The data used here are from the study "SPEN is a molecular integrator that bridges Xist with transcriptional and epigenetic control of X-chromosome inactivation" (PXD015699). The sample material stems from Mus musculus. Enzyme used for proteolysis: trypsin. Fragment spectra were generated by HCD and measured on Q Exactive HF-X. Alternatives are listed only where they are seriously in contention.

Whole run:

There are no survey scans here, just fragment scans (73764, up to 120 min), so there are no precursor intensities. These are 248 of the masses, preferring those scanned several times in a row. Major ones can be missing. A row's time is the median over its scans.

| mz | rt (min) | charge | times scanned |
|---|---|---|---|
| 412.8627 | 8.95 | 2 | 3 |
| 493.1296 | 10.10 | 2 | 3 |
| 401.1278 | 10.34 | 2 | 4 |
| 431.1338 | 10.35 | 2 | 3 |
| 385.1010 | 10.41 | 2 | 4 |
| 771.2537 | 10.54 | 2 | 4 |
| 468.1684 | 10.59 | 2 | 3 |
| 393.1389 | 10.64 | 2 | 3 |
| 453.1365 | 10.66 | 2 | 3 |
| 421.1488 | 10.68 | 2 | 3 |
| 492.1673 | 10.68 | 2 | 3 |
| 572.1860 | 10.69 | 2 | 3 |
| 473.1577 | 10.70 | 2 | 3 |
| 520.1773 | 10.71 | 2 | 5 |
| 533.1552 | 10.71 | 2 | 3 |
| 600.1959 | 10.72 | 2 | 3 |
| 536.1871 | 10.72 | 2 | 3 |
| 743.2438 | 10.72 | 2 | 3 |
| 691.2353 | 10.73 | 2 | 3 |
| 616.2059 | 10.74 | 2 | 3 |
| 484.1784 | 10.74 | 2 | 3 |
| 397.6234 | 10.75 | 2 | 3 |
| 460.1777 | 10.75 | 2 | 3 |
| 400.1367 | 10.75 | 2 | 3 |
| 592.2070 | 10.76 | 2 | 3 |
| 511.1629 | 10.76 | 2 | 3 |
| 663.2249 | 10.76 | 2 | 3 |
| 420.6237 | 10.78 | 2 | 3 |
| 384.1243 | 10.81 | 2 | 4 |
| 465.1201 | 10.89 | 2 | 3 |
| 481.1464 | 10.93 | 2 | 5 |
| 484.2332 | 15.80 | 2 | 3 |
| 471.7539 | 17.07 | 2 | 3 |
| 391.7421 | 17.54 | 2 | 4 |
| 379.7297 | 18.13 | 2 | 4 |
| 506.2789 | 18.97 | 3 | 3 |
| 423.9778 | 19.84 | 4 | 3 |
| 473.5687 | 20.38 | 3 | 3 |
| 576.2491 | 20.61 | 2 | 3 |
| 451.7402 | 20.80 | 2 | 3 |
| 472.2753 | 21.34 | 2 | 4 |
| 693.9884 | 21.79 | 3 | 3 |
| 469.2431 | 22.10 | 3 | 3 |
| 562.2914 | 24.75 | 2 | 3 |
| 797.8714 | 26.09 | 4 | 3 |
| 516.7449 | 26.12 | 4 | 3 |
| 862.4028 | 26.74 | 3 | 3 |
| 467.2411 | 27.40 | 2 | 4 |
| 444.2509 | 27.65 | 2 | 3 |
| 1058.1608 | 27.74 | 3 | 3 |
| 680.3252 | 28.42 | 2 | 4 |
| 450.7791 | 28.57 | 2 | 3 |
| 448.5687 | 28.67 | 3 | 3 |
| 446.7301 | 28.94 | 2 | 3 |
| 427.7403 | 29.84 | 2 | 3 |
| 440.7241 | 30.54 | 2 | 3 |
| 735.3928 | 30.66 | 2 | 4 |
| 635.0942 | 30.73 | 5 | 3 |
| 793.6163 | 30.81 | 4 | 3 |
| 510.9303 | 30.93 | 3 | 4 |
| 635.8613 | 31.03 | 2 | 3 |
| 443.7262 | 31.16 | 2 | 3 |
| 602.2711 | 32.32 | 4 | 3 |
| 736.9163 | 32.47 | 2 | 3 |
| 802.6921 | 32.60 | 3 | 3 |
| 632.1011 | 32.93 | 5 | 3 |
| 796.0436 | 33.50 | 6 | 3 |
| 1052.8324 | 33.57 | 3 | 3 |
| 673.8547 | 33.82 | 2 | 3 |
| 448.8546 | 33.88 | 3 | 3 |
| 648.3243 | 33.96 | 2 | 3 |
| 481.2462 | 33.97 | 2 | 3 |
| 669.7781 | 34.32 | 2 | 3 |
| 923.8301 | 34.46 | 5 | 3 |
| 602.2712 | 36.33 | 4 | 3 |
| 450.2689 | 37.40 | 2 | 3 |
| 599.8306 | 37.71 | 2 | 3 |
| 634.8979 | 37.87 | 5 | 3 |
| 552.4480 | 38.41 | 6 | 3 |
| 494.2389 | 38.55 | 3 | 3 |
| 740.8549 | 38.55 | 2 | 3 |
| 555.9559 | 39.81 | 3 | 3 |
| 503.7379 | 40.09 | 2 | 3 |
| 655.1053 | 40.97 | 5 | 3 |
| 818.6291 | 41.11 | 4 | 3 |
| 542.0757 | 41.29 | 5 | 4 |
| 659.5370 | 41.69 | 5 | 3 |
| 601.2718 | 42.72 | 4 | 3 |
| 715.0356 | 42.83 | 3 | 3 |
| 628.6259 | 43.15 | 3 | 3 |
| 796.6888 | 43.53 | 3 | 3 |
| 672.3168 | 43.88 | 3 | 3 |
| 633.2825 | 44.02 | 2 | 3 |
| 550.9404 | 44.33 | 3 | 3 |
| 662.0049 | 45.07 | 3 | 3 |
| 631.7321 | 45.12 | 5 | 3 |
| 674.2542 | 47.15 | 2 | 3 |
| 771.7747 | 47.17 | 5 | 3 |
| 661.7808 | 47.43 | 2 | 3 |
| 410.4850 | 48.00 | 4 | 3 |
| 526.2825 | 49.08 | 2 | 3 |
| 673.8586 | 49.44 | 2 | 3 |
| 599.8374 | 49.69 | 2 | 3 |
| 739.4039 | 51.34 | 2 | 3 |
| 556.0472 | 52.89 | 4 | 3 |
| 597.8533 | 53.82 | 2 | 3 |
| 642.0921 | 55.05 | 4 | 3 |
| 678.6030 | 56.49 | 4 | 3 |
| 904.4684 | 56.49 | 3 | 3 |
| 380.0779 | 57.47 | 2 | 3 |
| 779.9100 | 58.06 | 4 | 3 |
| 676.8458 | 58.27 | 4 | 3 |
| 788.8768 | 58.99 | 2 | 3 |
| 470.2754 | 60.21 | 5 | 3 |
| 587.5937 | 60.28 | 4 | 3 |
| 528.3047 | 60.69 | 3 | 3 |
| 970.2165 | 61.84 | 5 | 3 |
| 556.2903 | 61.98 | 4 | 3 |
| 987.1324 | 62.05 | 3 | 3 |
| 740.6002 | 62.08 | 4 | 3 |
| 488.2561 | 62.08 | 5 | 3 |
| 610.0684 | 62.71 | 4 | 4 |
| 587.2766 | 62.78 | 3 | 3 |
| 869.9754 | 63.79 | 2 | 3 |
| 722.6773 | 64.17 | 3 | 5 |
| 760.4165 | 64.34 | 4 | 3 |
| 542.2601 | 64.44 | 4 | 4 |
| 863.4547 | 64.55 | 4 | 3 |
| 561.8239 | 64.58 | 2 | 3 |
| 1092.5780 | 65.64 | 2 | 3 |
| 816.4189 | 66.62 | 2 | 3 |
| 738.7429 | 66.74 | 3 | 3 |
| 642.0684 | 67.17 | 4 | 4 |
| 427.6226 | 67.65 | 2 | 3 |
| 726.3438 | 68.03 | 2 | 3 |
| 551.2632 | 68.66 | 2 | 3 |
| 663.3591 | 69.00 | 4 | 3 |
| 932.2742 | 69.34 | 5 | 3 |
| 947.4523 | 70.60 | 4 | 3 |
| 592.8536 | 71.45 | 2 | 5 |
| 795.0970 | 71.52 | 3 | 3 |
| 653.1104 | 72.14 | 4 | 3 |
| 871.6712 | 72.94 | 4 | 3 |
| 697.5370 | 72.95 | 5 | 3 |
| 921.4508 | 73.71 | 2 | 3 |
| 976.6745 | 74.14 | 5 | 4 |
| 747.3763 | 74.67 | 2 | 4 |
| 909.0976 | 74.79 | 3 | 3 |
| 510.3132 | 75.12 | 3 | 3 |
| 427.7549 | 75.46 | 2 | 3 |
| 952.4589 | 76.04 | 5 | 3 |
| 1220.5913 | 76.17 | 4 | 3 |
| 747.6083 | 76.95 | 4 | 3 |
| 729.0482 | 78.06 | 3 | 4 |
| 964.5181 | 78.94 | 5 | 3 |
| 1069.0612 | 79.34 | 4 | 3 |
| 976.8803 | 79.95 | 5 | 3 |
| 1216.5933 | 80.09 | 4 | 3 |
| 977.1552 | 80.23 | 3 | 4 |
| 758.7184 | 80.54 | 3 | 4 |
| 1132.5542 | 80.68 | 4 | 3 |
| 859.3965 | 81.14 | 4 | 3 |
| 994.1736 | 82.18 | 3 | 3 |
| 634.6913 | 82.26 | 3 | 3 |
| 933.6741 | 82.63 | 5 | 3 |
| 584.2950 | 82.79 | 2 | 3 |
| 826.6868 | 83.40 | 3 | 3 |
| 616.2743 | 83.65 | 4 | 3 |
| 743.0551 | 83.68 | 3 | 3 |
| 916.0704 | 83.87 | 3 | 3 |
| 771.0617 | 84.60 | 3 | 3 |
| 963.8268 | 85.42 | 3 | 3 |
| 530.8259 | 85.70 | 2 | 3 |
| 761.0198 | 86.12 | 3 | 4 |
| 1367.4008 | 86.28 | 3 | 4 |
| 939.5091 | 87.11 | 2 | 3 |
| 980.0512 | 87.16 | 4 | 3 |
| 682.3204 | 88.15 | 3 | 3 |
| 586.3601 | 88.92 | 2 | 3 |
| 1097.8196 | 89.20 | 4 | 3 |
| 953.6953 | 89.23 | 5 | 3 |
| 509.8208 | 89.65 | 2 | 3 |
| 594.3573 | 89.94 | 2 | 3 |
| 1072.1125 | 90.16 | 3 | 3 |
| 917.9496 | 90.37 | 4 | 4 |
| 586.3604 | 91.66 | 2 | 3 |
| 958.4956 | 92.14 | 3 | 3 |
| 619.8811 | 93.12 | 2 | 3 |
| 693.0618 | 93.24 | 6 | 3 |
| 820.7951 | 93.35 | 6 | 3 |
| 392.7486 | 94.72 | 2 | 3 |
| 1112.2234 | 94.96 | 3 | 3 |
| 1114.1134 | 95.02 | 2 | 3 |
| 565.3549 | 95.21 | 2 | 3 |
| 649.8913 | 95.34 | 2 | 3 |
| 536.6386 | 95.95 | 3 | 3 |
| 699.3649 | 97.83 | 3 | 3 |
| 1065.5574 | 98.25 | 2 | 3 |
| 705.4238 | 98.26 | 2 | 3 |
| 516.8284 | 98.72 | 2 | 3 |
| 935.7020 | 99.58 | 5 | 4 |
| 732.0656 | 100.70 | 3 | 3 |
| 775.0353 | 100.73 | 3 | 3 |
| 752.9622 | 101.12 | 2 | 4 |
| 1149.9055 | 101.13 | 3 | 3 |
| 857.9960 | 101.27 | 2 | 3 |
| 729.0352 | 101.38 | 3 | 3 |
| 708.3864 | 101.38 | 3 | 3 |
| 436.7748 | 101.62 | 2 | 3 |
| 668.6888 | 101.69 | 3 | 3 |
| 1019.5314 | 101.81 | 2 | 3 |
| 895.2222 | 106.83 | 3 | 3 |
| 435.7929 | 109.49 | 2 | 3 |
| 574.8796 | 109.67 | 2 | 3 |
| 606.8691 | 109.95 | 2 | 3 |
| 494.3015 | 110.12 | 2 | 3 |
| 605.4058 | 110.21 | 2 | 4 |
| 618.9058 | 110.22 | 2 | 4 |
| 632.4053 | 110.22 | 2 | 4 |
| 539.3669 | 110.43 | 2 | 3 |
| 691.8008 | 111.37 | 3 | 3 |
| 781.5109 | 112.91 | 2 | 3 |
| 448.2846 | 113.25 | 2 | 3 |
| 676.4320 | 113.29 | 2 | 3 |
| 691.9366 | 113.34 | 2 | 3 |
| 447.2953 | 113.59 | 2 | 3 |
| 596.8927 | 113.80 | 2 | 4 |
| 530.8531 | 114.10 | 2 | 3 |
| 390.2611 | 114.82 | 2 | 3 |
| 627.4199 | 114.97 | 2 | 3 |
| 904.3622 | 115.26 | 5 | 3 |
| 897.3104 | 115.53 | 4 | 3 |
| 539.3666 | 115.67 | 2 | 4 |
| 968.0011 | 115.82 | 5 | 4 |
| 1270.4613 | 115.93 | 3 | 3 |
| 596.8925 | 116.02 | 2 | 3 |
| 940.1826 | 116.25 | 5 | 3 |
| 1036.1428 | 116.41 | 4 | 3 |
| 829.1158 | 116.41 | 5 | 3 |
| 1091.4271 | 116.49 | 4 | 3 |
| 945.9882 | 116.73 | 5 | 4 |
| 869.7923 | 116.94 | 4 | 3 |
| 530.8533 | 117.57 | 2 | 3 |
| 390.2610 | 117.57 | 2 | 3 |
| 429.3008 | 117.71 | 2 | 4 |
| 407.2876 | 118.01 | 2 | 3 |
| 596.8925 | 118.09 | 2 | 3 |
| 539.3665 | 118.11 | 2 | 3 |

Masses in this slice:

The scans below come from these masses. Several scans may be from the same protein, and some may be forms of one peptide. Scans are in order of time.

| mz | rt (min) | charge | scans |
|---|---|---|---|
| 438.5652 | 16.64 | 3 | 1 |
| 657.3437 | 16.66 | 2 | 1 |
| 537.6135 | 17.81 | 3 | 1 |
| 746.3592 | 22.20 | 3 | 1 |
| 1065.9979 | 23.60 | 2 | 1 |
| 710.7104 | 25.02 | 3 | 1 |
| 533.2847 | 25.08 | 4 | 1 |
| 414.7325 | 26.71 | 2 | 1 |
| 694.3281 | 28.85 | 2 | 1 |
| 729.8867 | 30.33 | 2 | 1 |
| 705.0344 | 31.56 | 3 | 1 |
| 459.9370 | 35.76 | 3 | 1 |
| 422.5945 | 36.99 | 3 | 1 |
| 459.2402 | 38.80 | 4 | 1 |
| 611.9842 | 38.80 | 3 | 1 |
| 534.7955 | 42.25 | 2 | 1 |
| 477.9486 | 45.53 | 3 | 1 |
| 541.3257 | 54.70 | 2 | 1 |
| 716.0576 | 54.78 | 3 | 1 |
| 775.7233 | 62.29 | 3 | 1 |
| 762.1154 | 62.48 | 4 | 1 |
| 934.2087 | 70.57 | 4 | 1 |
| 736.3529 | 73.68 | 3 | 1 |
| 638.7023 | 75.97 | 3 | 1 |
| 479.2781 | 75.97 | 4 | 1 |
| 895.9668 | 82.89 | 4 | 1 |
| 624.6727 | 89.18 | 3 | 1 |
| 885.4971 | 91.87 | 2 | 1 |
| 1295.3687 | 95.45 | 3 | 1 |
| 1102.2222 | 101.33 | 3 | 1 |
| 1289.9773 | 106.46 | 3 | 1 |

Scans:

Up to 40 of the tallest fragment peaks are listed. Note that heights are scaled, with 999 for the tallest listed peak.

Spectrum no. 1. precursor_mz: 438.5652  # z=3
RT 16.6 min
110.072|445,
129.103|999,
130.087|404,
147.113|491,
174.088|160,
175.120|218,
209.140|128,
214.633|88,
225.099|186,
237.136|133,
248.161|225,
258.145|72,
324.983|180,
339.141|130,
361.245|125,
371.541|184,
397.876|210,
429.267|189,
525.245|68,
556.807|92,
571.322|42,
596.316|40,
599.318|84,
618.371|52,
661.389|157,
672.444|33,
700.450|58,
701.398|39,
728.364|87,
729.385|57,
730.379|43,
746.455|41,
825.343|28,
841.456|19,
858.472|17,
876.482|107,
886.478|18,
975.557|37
Likeliest peptide: NSHVSQGDKITK - firm
From: MAX gene-associated protein (Mga, A2AWL7)
Annotation:
129.10: y1-H2O
147.11: y1
110.07: imm(H)
130.09: y1-NH3
248.16: y2
225.10: int. SH
371.54: y10+++
174.09: a2
661.39: y6
237.14: int. HV
339.14: b3
209.14: int. HV-CO
361.25: y3
876.48: y8
556.81: y10++
525.25: b5
975.56: y9
825.34: b8
858.47: y8-H2O

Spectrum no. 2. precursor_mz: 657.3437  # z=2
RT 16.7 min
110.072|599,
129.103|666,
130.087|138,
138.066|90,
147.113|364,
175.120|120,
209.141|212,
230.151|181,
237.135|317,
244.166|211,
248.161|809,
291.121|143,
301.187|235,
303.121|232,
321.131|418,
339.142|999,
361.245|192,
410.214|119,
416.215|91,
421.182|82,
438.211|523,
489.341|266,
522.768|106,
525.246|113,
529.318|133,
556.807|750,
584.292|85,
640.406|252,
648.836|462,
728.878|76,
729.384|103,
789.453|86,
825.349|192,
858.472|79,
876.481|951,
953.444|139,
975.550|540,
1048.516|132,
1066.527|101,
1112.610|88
The same neutral mass as scan 1, at another charge and at about the same time. Recurring here: that scan's b5, b8, y1, y2, y3, y8, y9 and y10++.
Likeliest peptide: NSHVSQGDKITK - firm
From: MAX gene-associated protein (Mga, A2AWL7)
Annotation:
339.14: b3
876.48: y8
248.16: y2
556.81: y10++
129.10: y1-H2O
110.07: imm(H)
975.55: y9
438.21: b4
648.84: precursor-NH3++
321.13: b3-H2O
147.11: y1
237.14: int. HV
489.34: y4
209.14: int. HV-CO
361.25: y3
825.35: b8
230.15: y2-H2O
953.44: b9
130.09: y1-NH3
1048.52: b10-H2O
410.21: a4
525.25: b5
1066.53: b10
1112.61: y10
789.45: y7
584.29: b11++
421.18: b4-NH3
858.47: y8-H2O

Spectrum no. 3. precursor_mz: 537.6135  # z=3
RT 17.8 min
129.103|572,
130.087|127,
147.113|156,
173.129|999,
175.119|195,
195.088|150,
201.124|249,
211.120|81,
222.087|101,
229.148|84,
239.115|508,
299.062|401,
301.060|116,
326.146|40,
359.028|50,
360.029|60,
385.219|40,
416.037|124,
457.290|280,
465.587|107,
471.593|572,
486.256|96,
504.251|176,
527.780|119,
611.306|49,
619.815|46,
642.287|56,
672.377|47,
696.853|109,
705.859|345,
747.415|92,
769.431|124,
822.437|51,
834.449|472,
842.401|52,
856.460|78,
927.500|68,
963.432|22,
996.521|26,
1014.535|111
Likeliest peptide: TVTASHSASPNTPGKR - firm
From: MAX gene-associated protein (Mga, A2AWL7)
Annotation:
173.13: a2
705.86: y14++
457.29: y4
201.12: b2
175.12: y1
769.43: y7
1014.54: y10
696.85: y14-H2O++
229.15: y4++
856.46: y8
927.50: y9
842.40: b9
611.31: y12-NH3++
672.38: y6
619.82: y12++
385.22: y7++
996.52: y10-H2O

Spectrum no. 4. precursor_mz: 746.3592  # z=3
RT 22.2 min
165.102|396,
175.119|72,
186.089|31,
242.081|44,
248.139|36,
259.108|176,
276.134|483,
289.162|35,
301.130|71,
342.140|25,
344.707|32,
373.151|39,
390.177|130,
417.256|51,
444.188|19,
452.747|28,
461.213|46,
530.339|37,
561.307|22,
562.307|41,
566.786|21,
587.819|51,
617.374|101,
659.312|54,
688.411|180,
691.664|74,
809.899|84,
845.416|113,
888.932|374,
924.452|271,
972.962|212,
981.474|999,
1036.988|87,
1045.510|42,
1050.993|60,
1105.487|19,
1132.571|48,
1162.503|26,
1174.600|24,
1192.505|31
Likeliest peptide: FQNASASRNEGGNSEASLKNR - firm
From: MAX gene-associated protein (Mga, A2AWL7)
Annotation:
981.47: y19++
276.13: b2
888.93: y17++
924.45: y18++
972.96: y19-NH3++
688.41: y6
259.11: b2-NH3
390.18: b3
845.42: y16++
617.37: y5
1036.99: y20-NH3++
809.90: y15++
175.12: y1
417.26: y3
1132.57: y11
461.21: b4
1045.51: y20++
373.15: b3-NH3
530.34: y4
248.14: a2
289.16: y2
344.71: y6++
186.09: int. NA
452.75: y8++
566.79: y11++
444.19: b4-NH3

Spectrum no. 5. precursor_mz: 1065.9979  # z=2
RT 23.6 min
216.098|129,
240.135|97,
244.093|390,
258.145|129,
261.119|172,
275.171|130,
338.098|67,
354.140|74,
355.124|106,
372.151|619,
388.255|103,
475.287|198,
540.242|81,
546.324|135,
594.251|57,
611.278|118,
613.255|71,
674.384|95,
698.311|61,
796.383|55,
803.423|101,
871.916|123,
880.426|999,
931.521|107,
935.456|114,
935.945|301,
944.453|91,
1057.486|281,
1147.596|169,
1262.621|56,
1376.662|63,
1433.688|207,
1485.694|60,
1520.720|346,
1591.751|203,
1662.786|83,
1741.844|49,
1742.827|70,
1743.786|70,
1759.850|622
Likeliest peptide: NEQPAASGNDSEKEQASLQK - firm
From: Aurora kinase A (Aurka, P97477)
Annotation:
880.43: y17++
1759.85: y17
372.15: b3
244.09: b2
1520.72: y14
935.95: y18-NH3++
1057.49: precursor-NH3++
1433.69: y13
1591.75: y15
475.29: y4
1147.60: y10
546.32: y5
275.17: y2
258.15: y2-NH3
216.10: a2
871.92: y17-NH3++
611.28: b6
935.46: y18-H2O++
931.52: y8
355.12: b3-NH3
388.26: y3
803.42: y7
240.14: int. PAA
674.38: y6
944.45: y18++
1662.79: y16
540.24: b5
354.14: b3-H2O
1742.83: y17-NH3
1376.66: y12
698.31: b7
594.25: b6-NH3
1262.62: y11
796.38: y15++
1741.84: y17-H2O

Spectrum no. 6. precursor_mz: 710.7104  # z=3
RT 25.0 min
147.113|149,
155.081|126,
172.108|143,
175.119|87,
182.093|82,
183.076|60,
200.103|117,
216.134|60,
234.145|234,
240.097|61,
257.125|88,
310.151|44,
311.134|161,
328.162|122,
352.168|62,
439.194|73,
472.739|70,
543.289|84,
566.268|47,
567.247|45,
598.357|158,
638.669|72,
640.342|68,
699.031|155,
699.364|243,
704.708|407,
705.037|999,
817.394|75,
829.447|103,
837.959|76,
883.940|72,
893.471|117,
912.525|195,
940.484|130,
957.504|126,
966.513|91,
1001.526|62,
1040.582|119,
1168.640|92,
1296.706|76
Likeliest peptide: QAQQQHLQQQGTRPPGLSK - firm
From: MAX gene-associated protein (Mga, A2AWL7)
Annotation:
705.04: precursor-NH3+++
704.71: precursor-H2O+++
234.15: y2
912.53: y9
311.13: b3-NH3
598.36: y6
147.11: y1
172.11: a2
940.48: b17-NH3++
155.08: int. PG
957.50: y17-NH3++
328.16: b3
1040.58: y10
200.10: b2
893.47: y16-NH3++
829.45: y15-NH3++
1168.64: y11
257.13: int. QQ
182.09: b2-H2O
837.96: y15++
1296.71: y12
817.39: b7-NH3
439.19: b4-NH3
883.94: b16-NH3++
472.74: b8-H2O++
640.34: y12-NH3++
352.17: b6-H2O++
1001.53: y18++
216.13: y2-H2O
183.08: b2-NH3
566.27: b5-H2O
567.25: b5-NH3
310.15: b3-H2O

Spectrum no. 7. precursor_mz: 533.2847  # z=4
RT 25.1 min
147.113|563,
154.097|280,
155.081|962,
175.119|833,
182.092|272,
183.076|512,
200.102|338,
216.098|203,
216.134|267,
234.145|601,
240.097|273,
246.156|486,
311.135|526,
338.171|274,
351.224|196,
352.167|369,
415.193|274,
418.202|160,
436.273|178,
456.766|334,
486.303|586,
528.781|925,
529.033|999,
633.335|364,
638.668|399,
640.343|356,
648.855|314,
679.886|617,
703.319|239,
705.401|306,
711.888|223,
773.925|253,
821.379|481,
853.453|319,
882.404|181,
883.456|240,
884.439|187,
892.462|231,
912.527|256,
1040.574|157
The same neutral mass as scan 6, in a different charge state and at about the same time. Shared peaks include scan 6's b2, y1, y2, y9 and y10.
Likeliest peptide: QAQQQHLQQQGTRPPGLSK - firm
From: MAX gene-associated protein (Mga, A2AWL7)
Annotation:
529.03: precursor-NH3++++
155.08: int. PG
528.78: precursor-H2O++++
234.15: y2
147.11: y1
311.14: b3-NH3
183.08: b2-NH3
352.17: b6-H2O++
640.34: y12-NH3++
200.10: b2
456.77: y9++
648.86: y12++
705.40: y13++
415.19: int. QQGT
182.09: b2-H2O
216.13: y2-H2O
912.53: y9
773.93: y14++
703.32: b6-H2O
1040.57: y10

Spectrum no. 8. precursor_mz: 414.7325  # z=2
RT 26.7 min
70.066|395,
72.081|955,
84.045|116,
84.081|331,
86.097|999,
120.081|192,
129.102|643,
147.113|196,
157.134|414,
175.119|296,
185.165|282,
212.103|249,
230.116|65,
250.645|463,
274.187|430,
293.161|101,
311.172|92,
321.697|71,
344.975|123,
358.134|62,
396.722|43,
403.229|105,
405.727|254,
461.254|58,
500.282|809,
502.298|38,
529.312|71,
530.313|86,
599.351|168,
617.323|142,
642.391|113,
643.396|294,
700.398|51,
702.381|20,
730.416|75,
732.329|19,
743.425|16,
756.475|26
Likeliest peptide: QTVPEVR - firm
From: MAX gene-associated protein (Mga, A2AWL7)
Annotation:
72.08: imm(V)
500.28: y4
250.65: y4++
274.19: y2
70.07: imm(P)
175.12: y1
405.73: precursor-H2O++
212.10: b2-H2O
599.35: y5
84.05: imm(E-H2O)
403.23: y3
311.17: b3-H2O
230.12: b2
700.40: y6

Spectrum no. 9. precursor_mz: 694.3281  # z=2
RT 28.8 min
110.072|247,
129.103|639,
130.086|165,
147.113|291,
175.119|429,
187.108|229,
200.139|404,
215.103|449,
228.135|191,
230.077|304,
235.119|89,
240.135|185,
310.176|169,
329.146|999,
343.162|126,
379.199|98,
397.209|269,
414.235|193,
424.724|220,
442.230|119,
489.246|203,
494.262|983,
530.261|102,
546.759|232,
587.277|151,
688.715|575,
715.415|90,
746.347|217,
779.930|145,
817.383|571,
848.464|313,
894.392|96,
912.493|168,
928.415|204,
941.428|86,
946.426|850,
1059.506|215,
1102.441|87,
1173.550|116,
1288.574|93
Likeliest peptide: VDNLEADHPSYK - firm
From: MAX gene-associated protein (Mga, A2AWL7)
Annotation:
329.15: b3
494.26: y4
946.43: y8
129.10: y1-H2O
817.38: y7
215.10: b2
200.14: int. NL-CO
230.08: int. DN
147.11: y1
397.21: y3
110.07: imm(H)
187.11: a2
746.35: y6
1059.51: y9
928.42: y8-H2O
414.24: a4
228.14: int. NL
310.18: y2
130.09: y1-NH3
587.28: y10++
343.16: int. DNL
442.23: b4
1173.55: y10
530.26: y9++
379.20: y3-H2O
894.39: b8
1288.57: y11
235.12: int. HP

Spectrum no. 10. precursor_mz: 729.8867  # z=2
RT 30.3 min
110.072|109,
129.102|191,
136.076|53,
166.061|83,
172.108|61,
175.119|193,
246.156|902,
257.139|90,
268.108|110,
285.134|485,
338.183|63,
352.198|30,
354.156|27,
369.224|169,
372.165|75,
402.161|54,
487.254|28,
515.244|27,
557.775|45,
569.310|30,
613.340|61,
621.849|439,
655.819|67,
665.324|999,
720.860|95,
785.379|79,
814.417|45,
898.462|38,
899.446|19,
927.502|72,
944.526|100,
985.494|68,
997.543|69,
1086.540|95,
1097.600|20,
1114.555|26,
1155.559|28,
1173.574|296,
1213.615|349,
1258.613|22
Likeliest peptide: TDQGILVTNRDAR - good
From: MAX gene-associated protein (Mga, A2AWL7)
Annotation:
246.16: y2
621.85: y11++
1213.62: b11
175.12: y1
944.53: y8
927.50: y8-NH3
613.34: y11-NH3++
402.16: b4
814.42: y7-NH3
487.25: a5
515.24: b5
1097.60: y10-NH3

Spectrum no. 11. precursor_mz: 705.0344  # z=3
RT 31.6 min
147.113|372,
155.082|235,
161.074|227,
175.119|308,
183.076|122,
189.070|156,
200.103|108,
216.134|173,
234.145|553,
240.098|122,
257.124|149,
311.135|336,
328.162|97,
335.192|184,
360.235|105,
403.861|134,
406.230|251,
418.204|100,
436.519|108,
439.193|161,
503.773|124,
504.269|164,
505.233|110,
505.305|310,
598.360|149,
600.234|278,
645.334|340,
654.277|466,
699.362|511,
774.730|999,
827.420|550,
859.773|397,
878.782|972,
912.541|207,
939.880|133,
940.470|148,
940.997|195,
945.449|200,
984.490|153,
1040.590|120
Compared with scan 6, this peptide measures about 17.03 Da lighter. Recurring here: scan 6's y1, y2, y6, y9 and y10. Moved by the same mass: that scan's b2 to 183.08, b3 to 311.14.
Likeliest peptide: (-17.03)-QAQQQHLQQQGTRPPGLSK - firm
From: MAX gene-associated protein (Mga, A2AWL7)
Annotation:
234.15: y2
699.36: precursor-NH3+++
147.11: y1
311.14: b3
155.08: a2
912.54: y9
945.45: b8
216.13: y2-H2O
439.19: b4
598.36: y6
940.47: b17++
183.08: b2
1040.59: y10
328.16: int. AQQ

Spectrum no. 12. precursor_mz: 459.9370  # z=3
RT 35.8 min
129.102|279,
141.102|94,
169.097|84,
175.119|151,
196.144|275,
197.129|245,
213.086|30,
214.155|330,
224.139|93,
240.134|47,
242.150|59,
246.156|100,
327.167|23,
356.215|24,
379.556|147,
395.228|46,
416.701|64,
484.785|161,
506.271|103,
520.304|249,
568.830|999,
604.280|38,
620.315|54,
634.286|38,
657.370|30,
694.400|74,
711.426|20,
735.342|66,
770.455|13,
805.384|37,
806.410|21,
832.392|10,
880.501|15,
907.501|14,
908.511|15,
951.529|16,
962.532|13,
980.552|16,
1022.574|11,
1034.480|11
Likeliest peptide: QLPAASVPRPVSR - good
From: Aurora kinase A (Aurka, P97477)
Annotation:
568.83: y11++
214.16: a2
520.30: y10++
197.13: int. VP
484.79: y9++
175.12: y1
379.56: y11+++
141.10: int. PA-CO
224.14: b2-H2O
169.10: int. PA
694.40: y6-NH3
242.15: b2
240.13: int. PAA
356.22: y6++
327.17: int. PAAS
711.43: y6
951.53: y9-NH3
880.50: y8-NH3
1022.57: y10-NH3
Likely interfering peptide: SPDNPFSR/2 at m/z 460.22, with y4 506.27, y5 620.32, y6 735.34, y7 832.39

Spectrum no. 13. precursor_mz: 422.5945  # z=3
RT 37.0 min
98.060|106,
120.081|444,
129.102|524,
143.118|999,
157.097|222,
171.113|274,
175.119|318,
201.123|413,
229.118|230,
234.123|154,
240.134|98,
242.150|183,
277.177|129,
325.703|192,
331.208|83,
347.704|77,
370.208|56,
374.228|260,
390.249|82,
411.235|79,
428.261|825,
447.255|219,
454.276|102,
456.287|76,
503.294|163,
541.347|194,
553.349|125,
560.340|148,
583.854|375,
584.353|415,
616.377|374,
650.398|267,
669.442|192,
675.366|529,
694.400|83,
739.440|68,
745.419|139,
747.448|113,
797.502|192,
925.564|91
Likeliest peptide: VGALQQKIPGVR - firm
From: MAX gene-associated protein (Mga, A2AWL7)
Annotation:
428.26: y4
129.10: a2
584.35: y11++ 13C
583.85: y11++
175.12: y1
157.10: b2
541.35: y5
669.44: y6
797.50: y7
242.15: int. GAL
925.56: y8
331.21: y3
411.24: y4-NH3
370.21: int. LQQ

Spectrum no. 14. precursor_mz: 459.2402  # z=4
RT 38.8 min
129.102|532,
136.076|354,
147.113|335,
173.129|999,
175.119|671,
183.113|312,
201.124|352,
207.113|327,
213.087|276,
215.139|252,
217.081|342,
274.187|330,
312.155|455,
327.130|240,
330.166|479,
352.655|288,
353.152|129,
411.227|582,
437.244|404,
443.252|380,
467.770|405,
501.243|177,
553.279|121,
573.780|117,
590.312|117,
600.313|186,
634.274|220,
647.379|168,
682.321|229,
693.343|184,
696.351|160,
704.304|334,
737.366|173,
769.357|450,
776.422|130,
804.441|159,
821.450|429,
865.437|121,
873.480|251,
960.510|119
Likeliest peptide: ISELPDNMLSTSRKDK - good
From: MAX gene-associated protein (Mga, A2AWL7)
Annotation:
173.13: a2
411.23: y7++
129.10: y1-H2O
330.17: b3
312.16: b3-H2O
821.45: y7
467.77: y8++
443.25: b4
201.12: b2
217.08: int. SE
147.11: y1
183.11: b2-H2O
213.09: int. PD
327.13: int. PDN
696.35: y12++
590.31: y10++

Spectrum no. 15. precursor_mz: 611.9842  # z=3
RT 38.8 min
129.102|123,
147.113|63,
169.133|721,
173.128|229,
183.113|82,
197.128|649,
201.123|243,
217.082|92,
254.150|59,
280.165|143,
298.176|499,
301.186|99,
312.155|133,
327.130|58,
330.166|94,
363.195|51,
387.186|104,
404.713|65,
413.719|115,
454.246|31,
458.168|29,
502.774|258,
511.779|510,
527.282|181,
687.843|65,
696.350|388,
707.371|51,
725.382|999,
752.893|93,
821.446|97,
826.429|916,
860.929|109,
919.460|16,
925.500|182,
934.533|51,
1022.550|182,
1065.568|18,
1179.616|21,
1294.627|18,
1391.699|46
The same neutral mass as scan 14, in a different charge state and at about the same time. The peaks in common include that scan's b2, b3, y1, y7 and y12++.
Likeliest peptide: ISELPDNMLSTSRKDK - firm
From: MAX gene-associated protein (Mga, A2AWL7)
Annotation:
696.35: y12++
201.12: b2
173.13: a2
312.16: b3-H2O
129.10: y1-H2O
860.93: y15++
821.45: y7
330.17: b3
752.89: y13++
183.11: b2-H2O
687.84: y12-NH3++
147.11: y1
327.13: int. PDN
934.53: y8
1391.70: y12
458.17: int. PDNM
1179.62: y10
1065.57: y9
Likely interfering peptide: LSPVTPTPEGPK/2 at m/z 611.84, with b3 298.18, y3 301.19, y5 527.28, y7 725.38, y8 826.43, y9 925.50, y10 1022.55

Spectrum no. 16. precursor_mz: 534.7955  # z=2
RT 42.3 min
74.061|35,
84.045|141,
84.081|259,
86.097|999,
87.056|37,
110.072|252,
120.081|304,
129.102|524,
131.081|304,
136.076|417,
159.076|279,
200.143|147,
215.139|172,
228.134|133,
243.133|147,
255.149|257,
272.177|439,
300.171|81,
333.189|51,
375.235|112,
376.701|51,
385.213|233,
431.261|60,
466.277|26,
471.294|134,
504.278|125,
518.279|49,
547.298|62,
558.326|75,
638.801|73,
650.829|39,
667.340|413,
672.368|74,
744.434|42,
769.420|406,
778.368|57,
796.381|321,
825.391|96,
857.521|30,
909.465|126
Likeliest peptide: WLPNSPGVAK - good
From: MAX gene-associated protein (Mga, A2AWL7)
Annotation:
86.10: imm(L/I)
129.10: y1-H2O
272.18: a2
769.42: y8
84.08: imm(K-NH3)
385.21: y8++
471.29: y5
228.13: int. GVA
300.17: b2
558.33: y6
672.37: y7
376.70: y8-NH3++
87.06: imm(N)

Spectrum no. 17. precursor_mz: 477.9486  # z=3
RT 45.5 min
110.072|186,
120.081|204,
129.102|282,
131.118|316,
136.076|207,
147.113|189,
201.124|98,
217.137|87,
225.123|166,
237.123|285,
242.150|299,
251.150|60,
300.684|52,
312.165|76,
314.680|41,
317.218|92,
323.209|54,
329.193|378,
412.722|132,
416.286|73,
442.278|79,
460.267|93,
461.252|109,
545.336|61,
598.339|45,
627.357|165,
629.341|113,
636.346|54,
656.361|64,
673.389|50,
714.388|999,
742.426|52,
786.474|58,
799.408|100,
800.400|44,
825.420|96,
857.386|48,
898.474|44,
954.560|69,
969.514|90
Likeliest peptide: QVIHPALQEVGLK - good
From: MAX gene-associated protein (Mga, A2AWL7)
Annotation:
129.10: y1-H2O
147.11: y1
110.07: imm(H)
629.34: b6-NH3
461.25: b4-NH3
460.27: b4-H2O
317.22: y3
416.29: y4
954.56: y9
656.36: y6-NH3
786.47: y7
323.21: b3-H2O
742.43: b7-NH3
673.39: y6
314.68: b6-H2O++

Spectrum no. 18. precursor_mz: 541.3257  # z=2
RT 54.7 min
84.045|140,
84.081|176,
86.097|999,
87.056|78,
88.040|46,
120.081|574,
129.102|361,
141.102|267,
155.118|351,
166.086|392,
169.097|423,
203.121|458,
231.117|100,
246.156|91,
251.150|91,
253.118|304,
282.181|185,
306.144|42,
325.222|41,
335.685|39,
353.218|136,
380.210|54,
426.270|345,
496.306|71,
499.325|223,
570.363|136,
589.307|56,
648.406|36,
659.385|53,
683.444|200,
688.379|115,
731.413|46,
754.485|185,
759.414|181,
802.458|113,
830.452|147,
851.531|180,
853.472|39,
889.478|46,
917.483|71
Likeliest peptide: VMPALAPIAAK - firm
From: MAX gene-associated protein (Mga, A2AWL7)
Annotation:
86.10: imm(L/I)
203.12: a2
129.10: y1-H2O
426.27: y9++
499.33: y5
683.44: y7
754.49: y8
282.18: int. PAL
851.53: y9
84.08: imm(K-NH3)
570.36: y6
353.22: int. PALA
231.12: b2

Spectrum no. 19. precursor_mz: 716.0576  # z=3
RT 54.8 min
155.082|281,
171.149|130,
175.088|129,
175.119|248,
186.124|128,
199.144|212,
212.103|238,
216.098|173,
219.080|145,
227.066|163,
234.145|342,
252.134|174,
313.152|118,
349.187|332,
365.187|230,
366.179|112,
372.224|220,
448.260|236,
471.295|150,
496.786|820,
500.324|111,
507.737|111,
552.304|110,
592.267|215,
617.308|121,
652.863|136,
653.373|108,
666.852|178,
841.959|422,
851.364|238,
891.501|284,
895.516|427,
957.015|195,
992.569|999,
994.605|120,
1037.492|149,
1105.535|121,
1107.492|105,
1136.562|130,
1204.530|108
Likeliest peptide: RPIAARPSPGGVFTQFVMSK - tentative
From: MAX gene-associated protein (Mga, A2AWL7), if the peptide is right
Annotation:
841.96: b16++
234.15: y2
891.50: b17++
175.12: b3-H2O++
365.19: y3
957.02: b18++

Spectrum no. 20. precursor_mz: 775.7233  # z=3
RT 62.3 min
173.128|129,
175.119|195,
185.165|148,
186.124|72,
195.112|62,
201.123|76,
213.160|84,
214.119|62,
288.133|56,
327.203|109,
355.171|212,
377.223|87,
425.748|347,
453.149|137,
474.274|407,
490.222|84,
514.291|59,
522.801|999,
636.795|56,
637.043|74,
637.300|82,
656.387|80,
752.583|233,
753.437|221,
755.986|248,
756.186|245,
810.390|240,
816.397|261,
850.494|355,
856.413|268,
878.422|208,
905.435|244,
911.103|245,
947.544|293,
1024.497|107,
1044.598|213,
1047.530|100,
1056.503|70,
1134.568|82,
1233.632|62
Likeliest peptide: IVNVTSLAAEEDLGGMSGNKYR with an M+1 precursor - speculative / FVHSENQHLVSPEALDFLDK - speculative
From: MAX gene-associated protein (Mga, A2AWL7), if the peptide is right
Annotation (top candidate):
175.12: y1
185.17: a2
327.20: b3
213.16: b2
1056.50: y20++

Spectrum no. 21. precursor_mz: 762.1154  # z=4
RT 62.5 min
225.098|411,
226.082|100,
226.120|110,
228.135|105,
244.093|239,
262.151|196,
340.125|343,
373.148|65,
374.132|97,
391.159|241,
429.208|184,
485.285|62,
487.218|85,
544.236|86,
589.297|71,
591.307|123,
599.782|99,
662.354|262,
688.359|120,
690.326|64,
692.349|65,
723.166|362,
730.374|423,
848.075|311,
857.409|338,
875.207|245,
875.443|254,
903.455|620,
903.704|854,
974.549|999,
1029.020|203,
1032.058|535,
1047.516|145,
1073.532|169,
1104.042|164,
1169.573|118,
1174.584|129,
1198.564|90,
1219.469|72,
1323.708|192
Likeliest peptide: QDFLGFMNTDSTHEVPQLKHEISESR - good
From: MAX gene-associated protein (Mga, A2AWL7)
Annotation:
857.41: y7
848.08: y22+++
662.35: y11++
391.16: b3
244.09: b2
262.15: y2
1323.71: y11
429.21: y7++
1104.04: y19++
591.31: y5
1169.57: y20++
226.08: b2-H2O
374.13: b3-NH3
544.24: b5-NH3
487.22: b4-NH3
373.15: b3-H2O
690.33: b6-H2O

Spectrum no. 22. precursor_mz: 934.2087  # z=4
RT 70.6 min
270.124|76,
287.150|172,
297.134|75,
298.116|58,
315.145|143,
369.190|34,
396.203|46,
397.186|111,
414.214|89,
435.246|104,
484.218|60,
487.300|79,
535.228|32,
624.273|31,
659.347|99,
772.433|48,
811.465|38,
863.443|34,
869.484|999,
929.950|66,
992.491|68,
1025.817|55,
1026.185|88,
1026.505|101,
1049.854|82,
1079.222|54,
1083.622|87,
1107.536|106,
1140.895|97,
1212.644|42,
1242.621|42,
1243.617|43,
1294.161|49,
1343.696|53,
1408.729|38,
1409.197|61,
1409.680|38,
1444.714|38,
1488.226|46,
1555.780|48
Likeliest peptide: QWVSSATSANDSFEIRPSSKPDMETIPIGDLQAR - good
From: Taperin (Tprn, A2AI08)
Annotation:
869.48: y8
287.15: a2
315.15: b2
397.19: b3-NH3
1107.54: y31+++
435.25: y8++
659.35: y6
414.21: b3
1083.62: y10
487.30: y4
297.13: b2-H2O
929.95: precursor-NH3++++
484.22: b4-NH3
298.12: b2-NH3
1025.82: b28+++
1343.70: y12
1294.16: y23++
1555.78: y14
772.43: y7
396.20: b3-H2O
1212.64: y11

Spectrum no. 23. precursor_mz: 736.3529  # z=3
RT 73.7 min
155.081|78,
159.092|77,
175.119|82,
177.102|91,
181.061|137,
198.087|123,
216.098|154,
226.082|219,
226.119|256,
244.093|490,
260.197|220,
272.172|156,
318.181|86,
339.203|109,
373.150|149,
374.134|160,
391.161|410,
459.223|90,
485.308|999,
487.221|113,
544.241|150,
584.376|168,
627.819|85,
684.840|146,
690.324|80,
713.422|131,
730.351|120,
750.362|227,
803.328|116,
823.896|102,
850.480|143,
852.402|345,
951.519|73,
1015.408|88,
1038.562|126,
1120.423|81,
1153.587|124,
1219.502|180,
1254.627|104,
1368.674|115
Against scan 21, the neutral mass is about 838.40 Da lighter. Recurring here: scan 21's b2 and b3. Moved by the same mass, divided by the ion's charge: that scan's y11 to 485.31 (y4 here), y19++ to 684.84 (y12++ here), y20++ to 750.36 (y13++ here).
Likeliest peptide: QDFLGFMNTDSTHEVPQLK - firm
From: MAX gene-associated protein (Mga, A2AWL7)
Annotation:
485.31: y4
244.09: b2
391.16: b3
852.40: y15++
226.12: int. PQ
750.36: y13++
260.20: y2
226.08: b2-H2O
584.38: y5
374.13: b3-NH3
216.10: a2
544.24: b5-NH3
373.15: b3-H2O
684.84: y12++
850.48: y7
713.42: y6
1038.56: y9
1153.59: y10
730.35: precursor-H2O+++
803.33: b14-H2O++
1368.67: y12
487.22: b4-NH3
339.20: int. PQL
1254.63: y11
823.90: y14++
318.18: int. FLG
627.82: y11++
690.32: b6-H2O
951.52: y8

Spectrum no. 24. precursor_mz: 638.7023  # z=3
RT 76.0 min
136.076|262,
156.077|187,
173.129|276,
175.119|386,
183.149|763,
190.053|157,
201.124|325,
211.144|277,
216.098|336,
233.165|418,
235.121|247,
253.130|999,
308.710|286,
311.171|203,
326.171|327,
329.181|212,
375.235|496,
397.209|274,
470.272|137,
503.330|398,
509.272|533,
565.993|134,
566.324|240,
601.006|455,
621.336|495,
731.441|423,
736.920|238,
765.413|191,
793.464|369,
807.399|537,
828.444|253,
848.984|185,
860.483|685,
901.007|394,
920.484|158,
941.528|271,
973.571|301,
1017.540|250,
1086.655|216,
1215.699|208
Likeliest peptide: ISQLEKELIEDLKSLR - firm
From: MAX gene-associated protein (Mga, A2AWL7)
Annotation:
860.48: y7
375.24: y3
601.01: y15+++
731.44: y6
503.33: y4
901.01: y15++
175.12: y1
793.46: y13++
216.10: int. SQ
201.12: b2
973.57: y8
308.71: y5++
173.13: a2
941.53: b8
828.44: b7
736.92: y12++
1086.66: y9
329.18: b3
1215.70: y10
311.17: b3-H2O
848.98: y14-NH3++

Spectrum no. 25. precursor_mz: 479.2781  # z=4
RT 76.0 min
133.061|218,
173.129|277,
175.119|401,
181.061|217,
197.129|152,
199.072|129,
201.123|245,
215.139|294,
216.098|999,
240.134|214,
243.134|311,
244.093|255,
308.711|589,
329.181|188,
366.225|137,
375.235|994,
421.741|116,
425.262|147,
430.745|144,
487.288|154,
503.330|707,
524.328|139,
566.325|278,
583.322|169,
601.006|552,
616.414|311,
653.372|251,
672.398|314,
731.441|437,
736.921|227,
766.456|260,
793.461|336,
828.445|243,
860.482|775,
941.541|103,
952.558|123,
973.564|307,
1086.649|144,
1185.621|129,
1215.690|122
The same neutral mass as scan 24, in a different charge state and at about the same time. Shared peaks include that scan's y6, y7, y8, y9, y10, y12++, y13++ and y15+++.
Likeliest peptide: ISQLEKELIEDLKSLR - firm
From: MAX gene-associated protein (Mga, A2AWL7)
Annotation:
216.10: int. SQ
375.24: y3
860.48: y7
503.33: y4
308.71: y5++
601.01: y15+++
731.44: y6
175.12: y1
793.46: y13++
672.40: y11++
243.13: int. LE
616.41: y5
973.56: y8
215.14: int. LE-CO
173.13: a2
201.12: b2
828.45: b7
736.92: y12++
329.18: b3
583.32: b10-H2O++
487.29: y8++
1086.65: y9
430.75: y7++
366.23: y6++
1215.69: y10
421.74: y7-H2O++

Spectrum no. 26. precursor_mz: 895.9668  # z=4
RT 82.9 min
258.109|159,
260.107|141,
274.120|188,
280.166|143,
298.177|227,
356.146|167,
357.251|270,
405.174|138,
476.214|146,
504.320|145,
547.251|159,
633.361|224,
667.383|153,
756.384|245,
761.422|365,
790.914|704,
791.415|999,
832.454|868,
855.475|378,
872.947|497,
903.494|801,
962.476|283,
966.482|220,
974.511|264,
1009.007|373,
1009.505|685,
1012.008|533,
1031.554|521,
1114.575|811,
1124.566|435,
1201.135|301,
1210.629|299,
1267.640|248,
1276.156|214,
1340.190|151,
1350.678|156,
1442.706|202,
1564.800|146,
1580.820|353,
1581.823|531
Likeliest peptide: ALGPTQVLLANKDSGFPHVADVSTMQAAQEFIPK - good
From: MAX gene-associated protein (Mga, A2AWL7)
Annotation:
832.45: y7
903.49: y8
1031.55: y9
855.48: b17++
761.42: y6
1201.14: b24-H2O++
357.25: y3
633.36: y5
1350.68: y12
667.38: b7
476.21: int. AQEF
504.32: y4

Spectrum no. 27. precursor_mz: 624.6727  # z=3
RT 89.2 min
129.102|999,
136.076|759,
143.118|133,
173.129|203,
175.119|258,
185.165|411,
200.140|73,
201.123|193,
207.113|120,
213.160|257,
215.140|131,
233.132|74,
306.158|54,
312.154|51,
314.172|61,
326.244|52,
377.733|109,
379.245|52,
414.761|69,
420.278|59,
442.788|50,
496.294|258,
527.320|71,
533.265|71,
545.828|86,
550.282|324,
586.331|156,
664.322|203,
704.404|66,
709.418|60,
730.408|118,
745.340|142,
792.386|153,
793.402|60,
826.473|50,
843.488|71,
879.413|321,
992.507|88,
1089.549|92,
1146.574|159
Likeliest peptide: LVLAESLGPLSQNPFMR - firm
From: Taperin (Tprn, A2AI08)
Annotation:
185.17: a2
550.28: y4
879.41: y7
175.12: y1
213.16: b2
664.32: y5
1146.57: y10
792.39: y6
1089.55: y9
992.51: y8
314.17: int. LAE
306.16: y2
326.24: b3

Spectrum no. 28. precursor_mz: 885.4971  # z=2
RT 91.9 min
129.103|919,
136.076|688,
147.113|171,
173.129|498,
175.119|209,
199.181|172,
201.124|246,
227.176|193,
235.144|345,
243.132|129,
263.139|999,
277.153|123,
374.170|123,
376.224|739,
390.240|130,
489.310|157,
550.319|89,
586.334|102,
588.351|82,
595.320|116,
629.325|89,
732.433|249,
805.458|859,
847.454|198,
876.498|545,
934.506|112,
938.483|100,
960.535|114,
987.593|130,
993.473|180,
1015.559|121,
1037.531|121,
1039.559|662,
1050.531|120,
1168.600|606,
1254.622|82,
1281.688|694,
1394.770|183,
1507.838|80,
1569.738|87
Likeliest peptide: VYLILEYAPLGTVYR - firm
From: Aurora kinase A (Aurka, P97477)
Annotation:
263.14: b2
805.46: y7
376.22: b3
1281.69: y11
136.08: imm(Y)
1039.56: y9
1168.60: y10
876.50: y8
173.13: int. TV-CO
235.14: a2
201.12: int. TV
175.12: y1
227.18: int. LI
1394.77: y12
199.18: int. LI-CO
489.31: b4
390.24: int. YLI
243.13: int. LE
277.15: int. YL
595.32: y5

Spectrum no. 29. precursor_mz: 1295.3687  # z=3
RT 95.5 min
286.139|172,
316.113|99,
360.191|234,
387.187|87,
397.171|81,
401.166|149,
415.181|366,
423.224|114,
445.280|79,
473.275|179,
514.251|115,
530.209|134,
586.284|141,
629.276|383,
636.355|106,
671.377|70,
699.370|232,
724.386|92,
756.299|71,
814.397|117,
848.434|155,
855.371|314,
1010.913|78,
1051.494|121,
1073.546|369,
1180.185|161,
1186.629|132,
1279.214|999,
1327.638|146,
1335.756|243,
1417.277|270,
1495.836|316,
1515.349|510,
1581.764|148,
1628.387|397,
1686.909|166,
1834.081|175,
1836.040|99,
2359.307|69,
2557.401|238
Likeliest peptide: VEGEVDPEPVYIPTPSVIEPIKPLVLPQPDLSSTTK - good
From: MAX gene-associated protein (Mga, A2AWL7)
Annotation:
1279.21: y24++
1515.35: y28++
1628.39: y30++
629.28: b6
1073.55: y10
415.18: b4
1495.84: y14
855.37: b8
1417.28: y26++
1335.76: y25++
2557.40: y24
360.19: int. PVY
699.37: int. PEPVYI
473.28: int. PVYI
1834.08: y17
286.14: b3
1180.19: y22++
848.43: y8
401.17: int. GEVD
1327.64: b12
586.28: int. PEPVY
1186.63: y11
1051.49: b10
514.25: b5
423.22: int. PEPV
636.36: y6
316.11: int. EGE
387.19: a4
397.17: b4-H2O
671.38: int. PVYIPT
2359.31: y22

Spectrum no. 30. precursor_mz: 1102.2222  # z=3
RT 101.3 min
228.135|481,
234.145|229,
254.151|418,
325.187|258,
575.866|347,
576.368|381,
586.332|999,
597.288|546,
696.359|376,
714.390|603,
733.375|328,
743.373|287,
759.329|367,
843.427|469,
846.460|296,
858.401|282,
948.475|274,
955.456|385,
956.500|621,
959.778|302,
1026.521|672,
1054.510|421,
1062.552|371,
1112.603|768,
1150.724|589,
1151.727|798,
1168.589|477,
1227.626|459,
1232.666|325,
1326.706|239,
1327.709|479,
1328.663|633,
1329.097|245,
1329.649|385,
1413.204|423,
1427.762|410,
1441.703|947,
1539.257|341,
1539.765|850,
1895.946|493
Likeliest peptide: NIPVGPGSTFPDVKPDLEDVDGVLFVSFESK - good
From: MAX gene-associated protein (Mga, A2AWL7)
Annotation:
1441.70: y13
1539.77: y29++ 13C
1112.60: y10
1026.52: y29+++
956.50: y8
597.29: y5
1895.95: y17
228.14: b2
843.43: y7
1227.63: y11
254.15: int. PVG
696.36: y6
1539.26: y29++
948.48: y17++
325.19: b3
1326.71: y12
234.15: y2

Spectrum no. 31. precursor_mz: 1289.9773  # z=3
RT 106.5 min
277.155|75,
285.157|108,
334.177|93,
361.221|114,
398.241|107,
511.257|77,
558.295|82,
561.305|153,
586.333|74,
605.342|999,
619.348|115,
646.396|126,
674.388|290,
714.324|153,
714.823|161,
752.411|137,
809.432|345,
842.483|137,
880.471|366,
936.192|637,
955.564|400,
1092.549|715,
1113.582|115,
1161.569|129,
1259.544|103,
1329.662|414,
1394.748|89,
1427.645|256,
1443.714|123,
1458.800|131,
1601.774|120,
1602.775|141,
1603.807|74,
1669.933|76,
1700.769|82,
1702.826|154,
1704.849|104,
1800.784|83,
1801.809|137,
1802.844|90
Likeliest peptide: YLGVQLPLAPATSFPLWNVTGTNPAS(+79.97)PDAGFPFVSR - good
From: MAX gene-associated protein (Mga, A2AWL7)
Annotation:
605.34: y5
1092.55: y10
1329.66: y13-H3PO4
955.56: b9
880.47: y8
809.43: y7
674.39: b6
1427.65: y13
714.82: y13++ 13C
1702.83: y17-H3PO4
561.31: b5
714.32: y13++
1602.78: y16-H3PO4 13C
752.41: y6
1458.80: b14
1161.57: y11-H3PO4
646.40: a6
1443.71: y14-H3PO4
1601.77: y16-H3PO4
361.22: y3
285.16: int. GVQ
398.24: int. LGVQ
1259.54: y11
334.18: b3
1800.78: y17
277.16: b2

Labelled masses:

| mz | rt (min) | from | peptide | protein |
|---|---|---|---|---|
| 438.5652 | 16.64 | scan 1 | NSHVSQGDKITK | Mga |
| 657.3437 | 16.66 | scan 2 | NSHVSQGDKITK | Mga |
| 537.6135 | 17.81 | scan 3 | TVTASHSASPNTPGKR | Mga |
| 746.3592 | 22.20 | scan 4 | FQNASASRNEGGNSEASLKNR | Mga |
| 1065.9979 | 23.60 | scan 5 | NEQPAASGNDSEKEQASLQK | Aurka |
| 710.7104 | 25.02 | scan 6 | QAQQQHLQQQGTRPPGLSK | Mga |
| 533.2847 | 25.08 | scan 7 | QAQQQHLQQQGTRPPGLSK | Mga |
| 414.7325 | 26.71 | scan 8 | QTVPEVR | Mga |
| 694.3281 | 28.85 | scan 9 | VDNLEADHPSYK | Mga |
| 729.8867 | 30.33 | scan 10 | TDQGILVTNRDAR | Mga |
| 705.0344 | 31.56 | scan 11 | (-17.03)-QAQQQHLQQQGTRPPGLSK | Mga |
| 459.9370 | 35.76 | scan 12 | QLPAASVPRPVSR | Aurka |
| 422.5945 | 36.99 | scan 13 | VGALQQKIPGVR | Mga |
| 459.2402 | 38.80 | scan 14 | ISELPDNMLSTSRKDK | Mga |
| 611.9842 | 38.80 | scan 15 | ISELPDNMLSTSRKDK | Mga |
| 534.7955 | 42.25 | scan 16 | WLPNSPGVAK | Mga |
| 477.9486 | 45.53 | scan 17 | QVIHPALQEVGLK | Mga |
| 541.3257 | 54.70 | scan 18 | VMPALAPIAAK | Mga |
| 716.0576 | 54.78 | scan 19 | RPIAARPSPGGVFTQFVMSK (uncertain) | Mga, if the peptide is right |
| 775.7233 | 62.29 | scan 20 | IVNVTSLAAEEDLGGMSGNKYR with an M+1 precursor (only a guess) | Mga, if the peptide is right |
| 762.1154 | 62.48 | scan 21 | QDFLGFMNTDSTHEVPQLKHEISESR | Mga |
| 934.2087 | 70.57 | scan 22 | QWVSSATSANDSFEIRPSSKPDMETIPIGDLQAR | Tprn |
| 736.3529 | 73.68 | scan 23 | QDFLGFMNTDSTHEVPQLK | Mga |
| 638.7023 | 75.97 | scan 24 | ISQLEKELIEDLKSLR | Mga |
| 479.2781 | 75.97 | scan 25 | ISQLEKELIEDLKSLR | Mga |
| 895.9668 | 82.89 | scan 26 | ALGPTQVLLANKDSGFPHVADVSTMQAAQEFIPK | Mga |
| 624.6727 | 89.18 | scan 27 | LVLAESLGPLSQNPFMR | Tprn |
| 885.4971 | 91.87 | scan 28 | VYLILEYAPLGTVYR | Aurka |
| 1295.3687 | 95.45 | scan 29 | VEGEVDPEPVYIPTPSVIEPIKPLVLPQPDLSSTTK | Mga |
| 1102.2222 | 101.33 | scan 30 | NIPVGPGSTFPDVKPDLEDVDGVLFVSFESK | Mga |
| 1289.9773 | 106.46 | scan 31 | YLGVQLPLAPATSFPLWNVTGTNPAS(+79.97)PDAGFPFVSR | Mga |

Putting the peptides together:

- Scans 1, 2, 3, 4, 6, 7, 8, 9, 10, 11, 13, 14, 15, 16, 17, 18, 21, 23, 24, 25, 26, 29, 30 and 31: 19 peptides of MAX gene-associated protein (Mga, A2AWL7). These scans cover residues 36-48, 330-355, 432-453, 481-496, 596-611, 638-668, 700-715, 718-730, 744-779, 796-816, 926-937, 969-987, 1159-1194, 1538-1549, 2028-2034, 2652-2685 and 2948-2958 of its 3003 residues. Scans 19 and 20 may belong here too.
- Scans 5, 12 and 28: 3 peptides of Aurora kinase A (Aurka, P97477). These scans cover residues 72-84, 91-110 and 197-211 of its 395 residues.
- Scans 22 and 27: 2 peptides of Taperin (Tprn, A2AI08). These scans cover residues 50-66 and 325-358 of its 749 residues.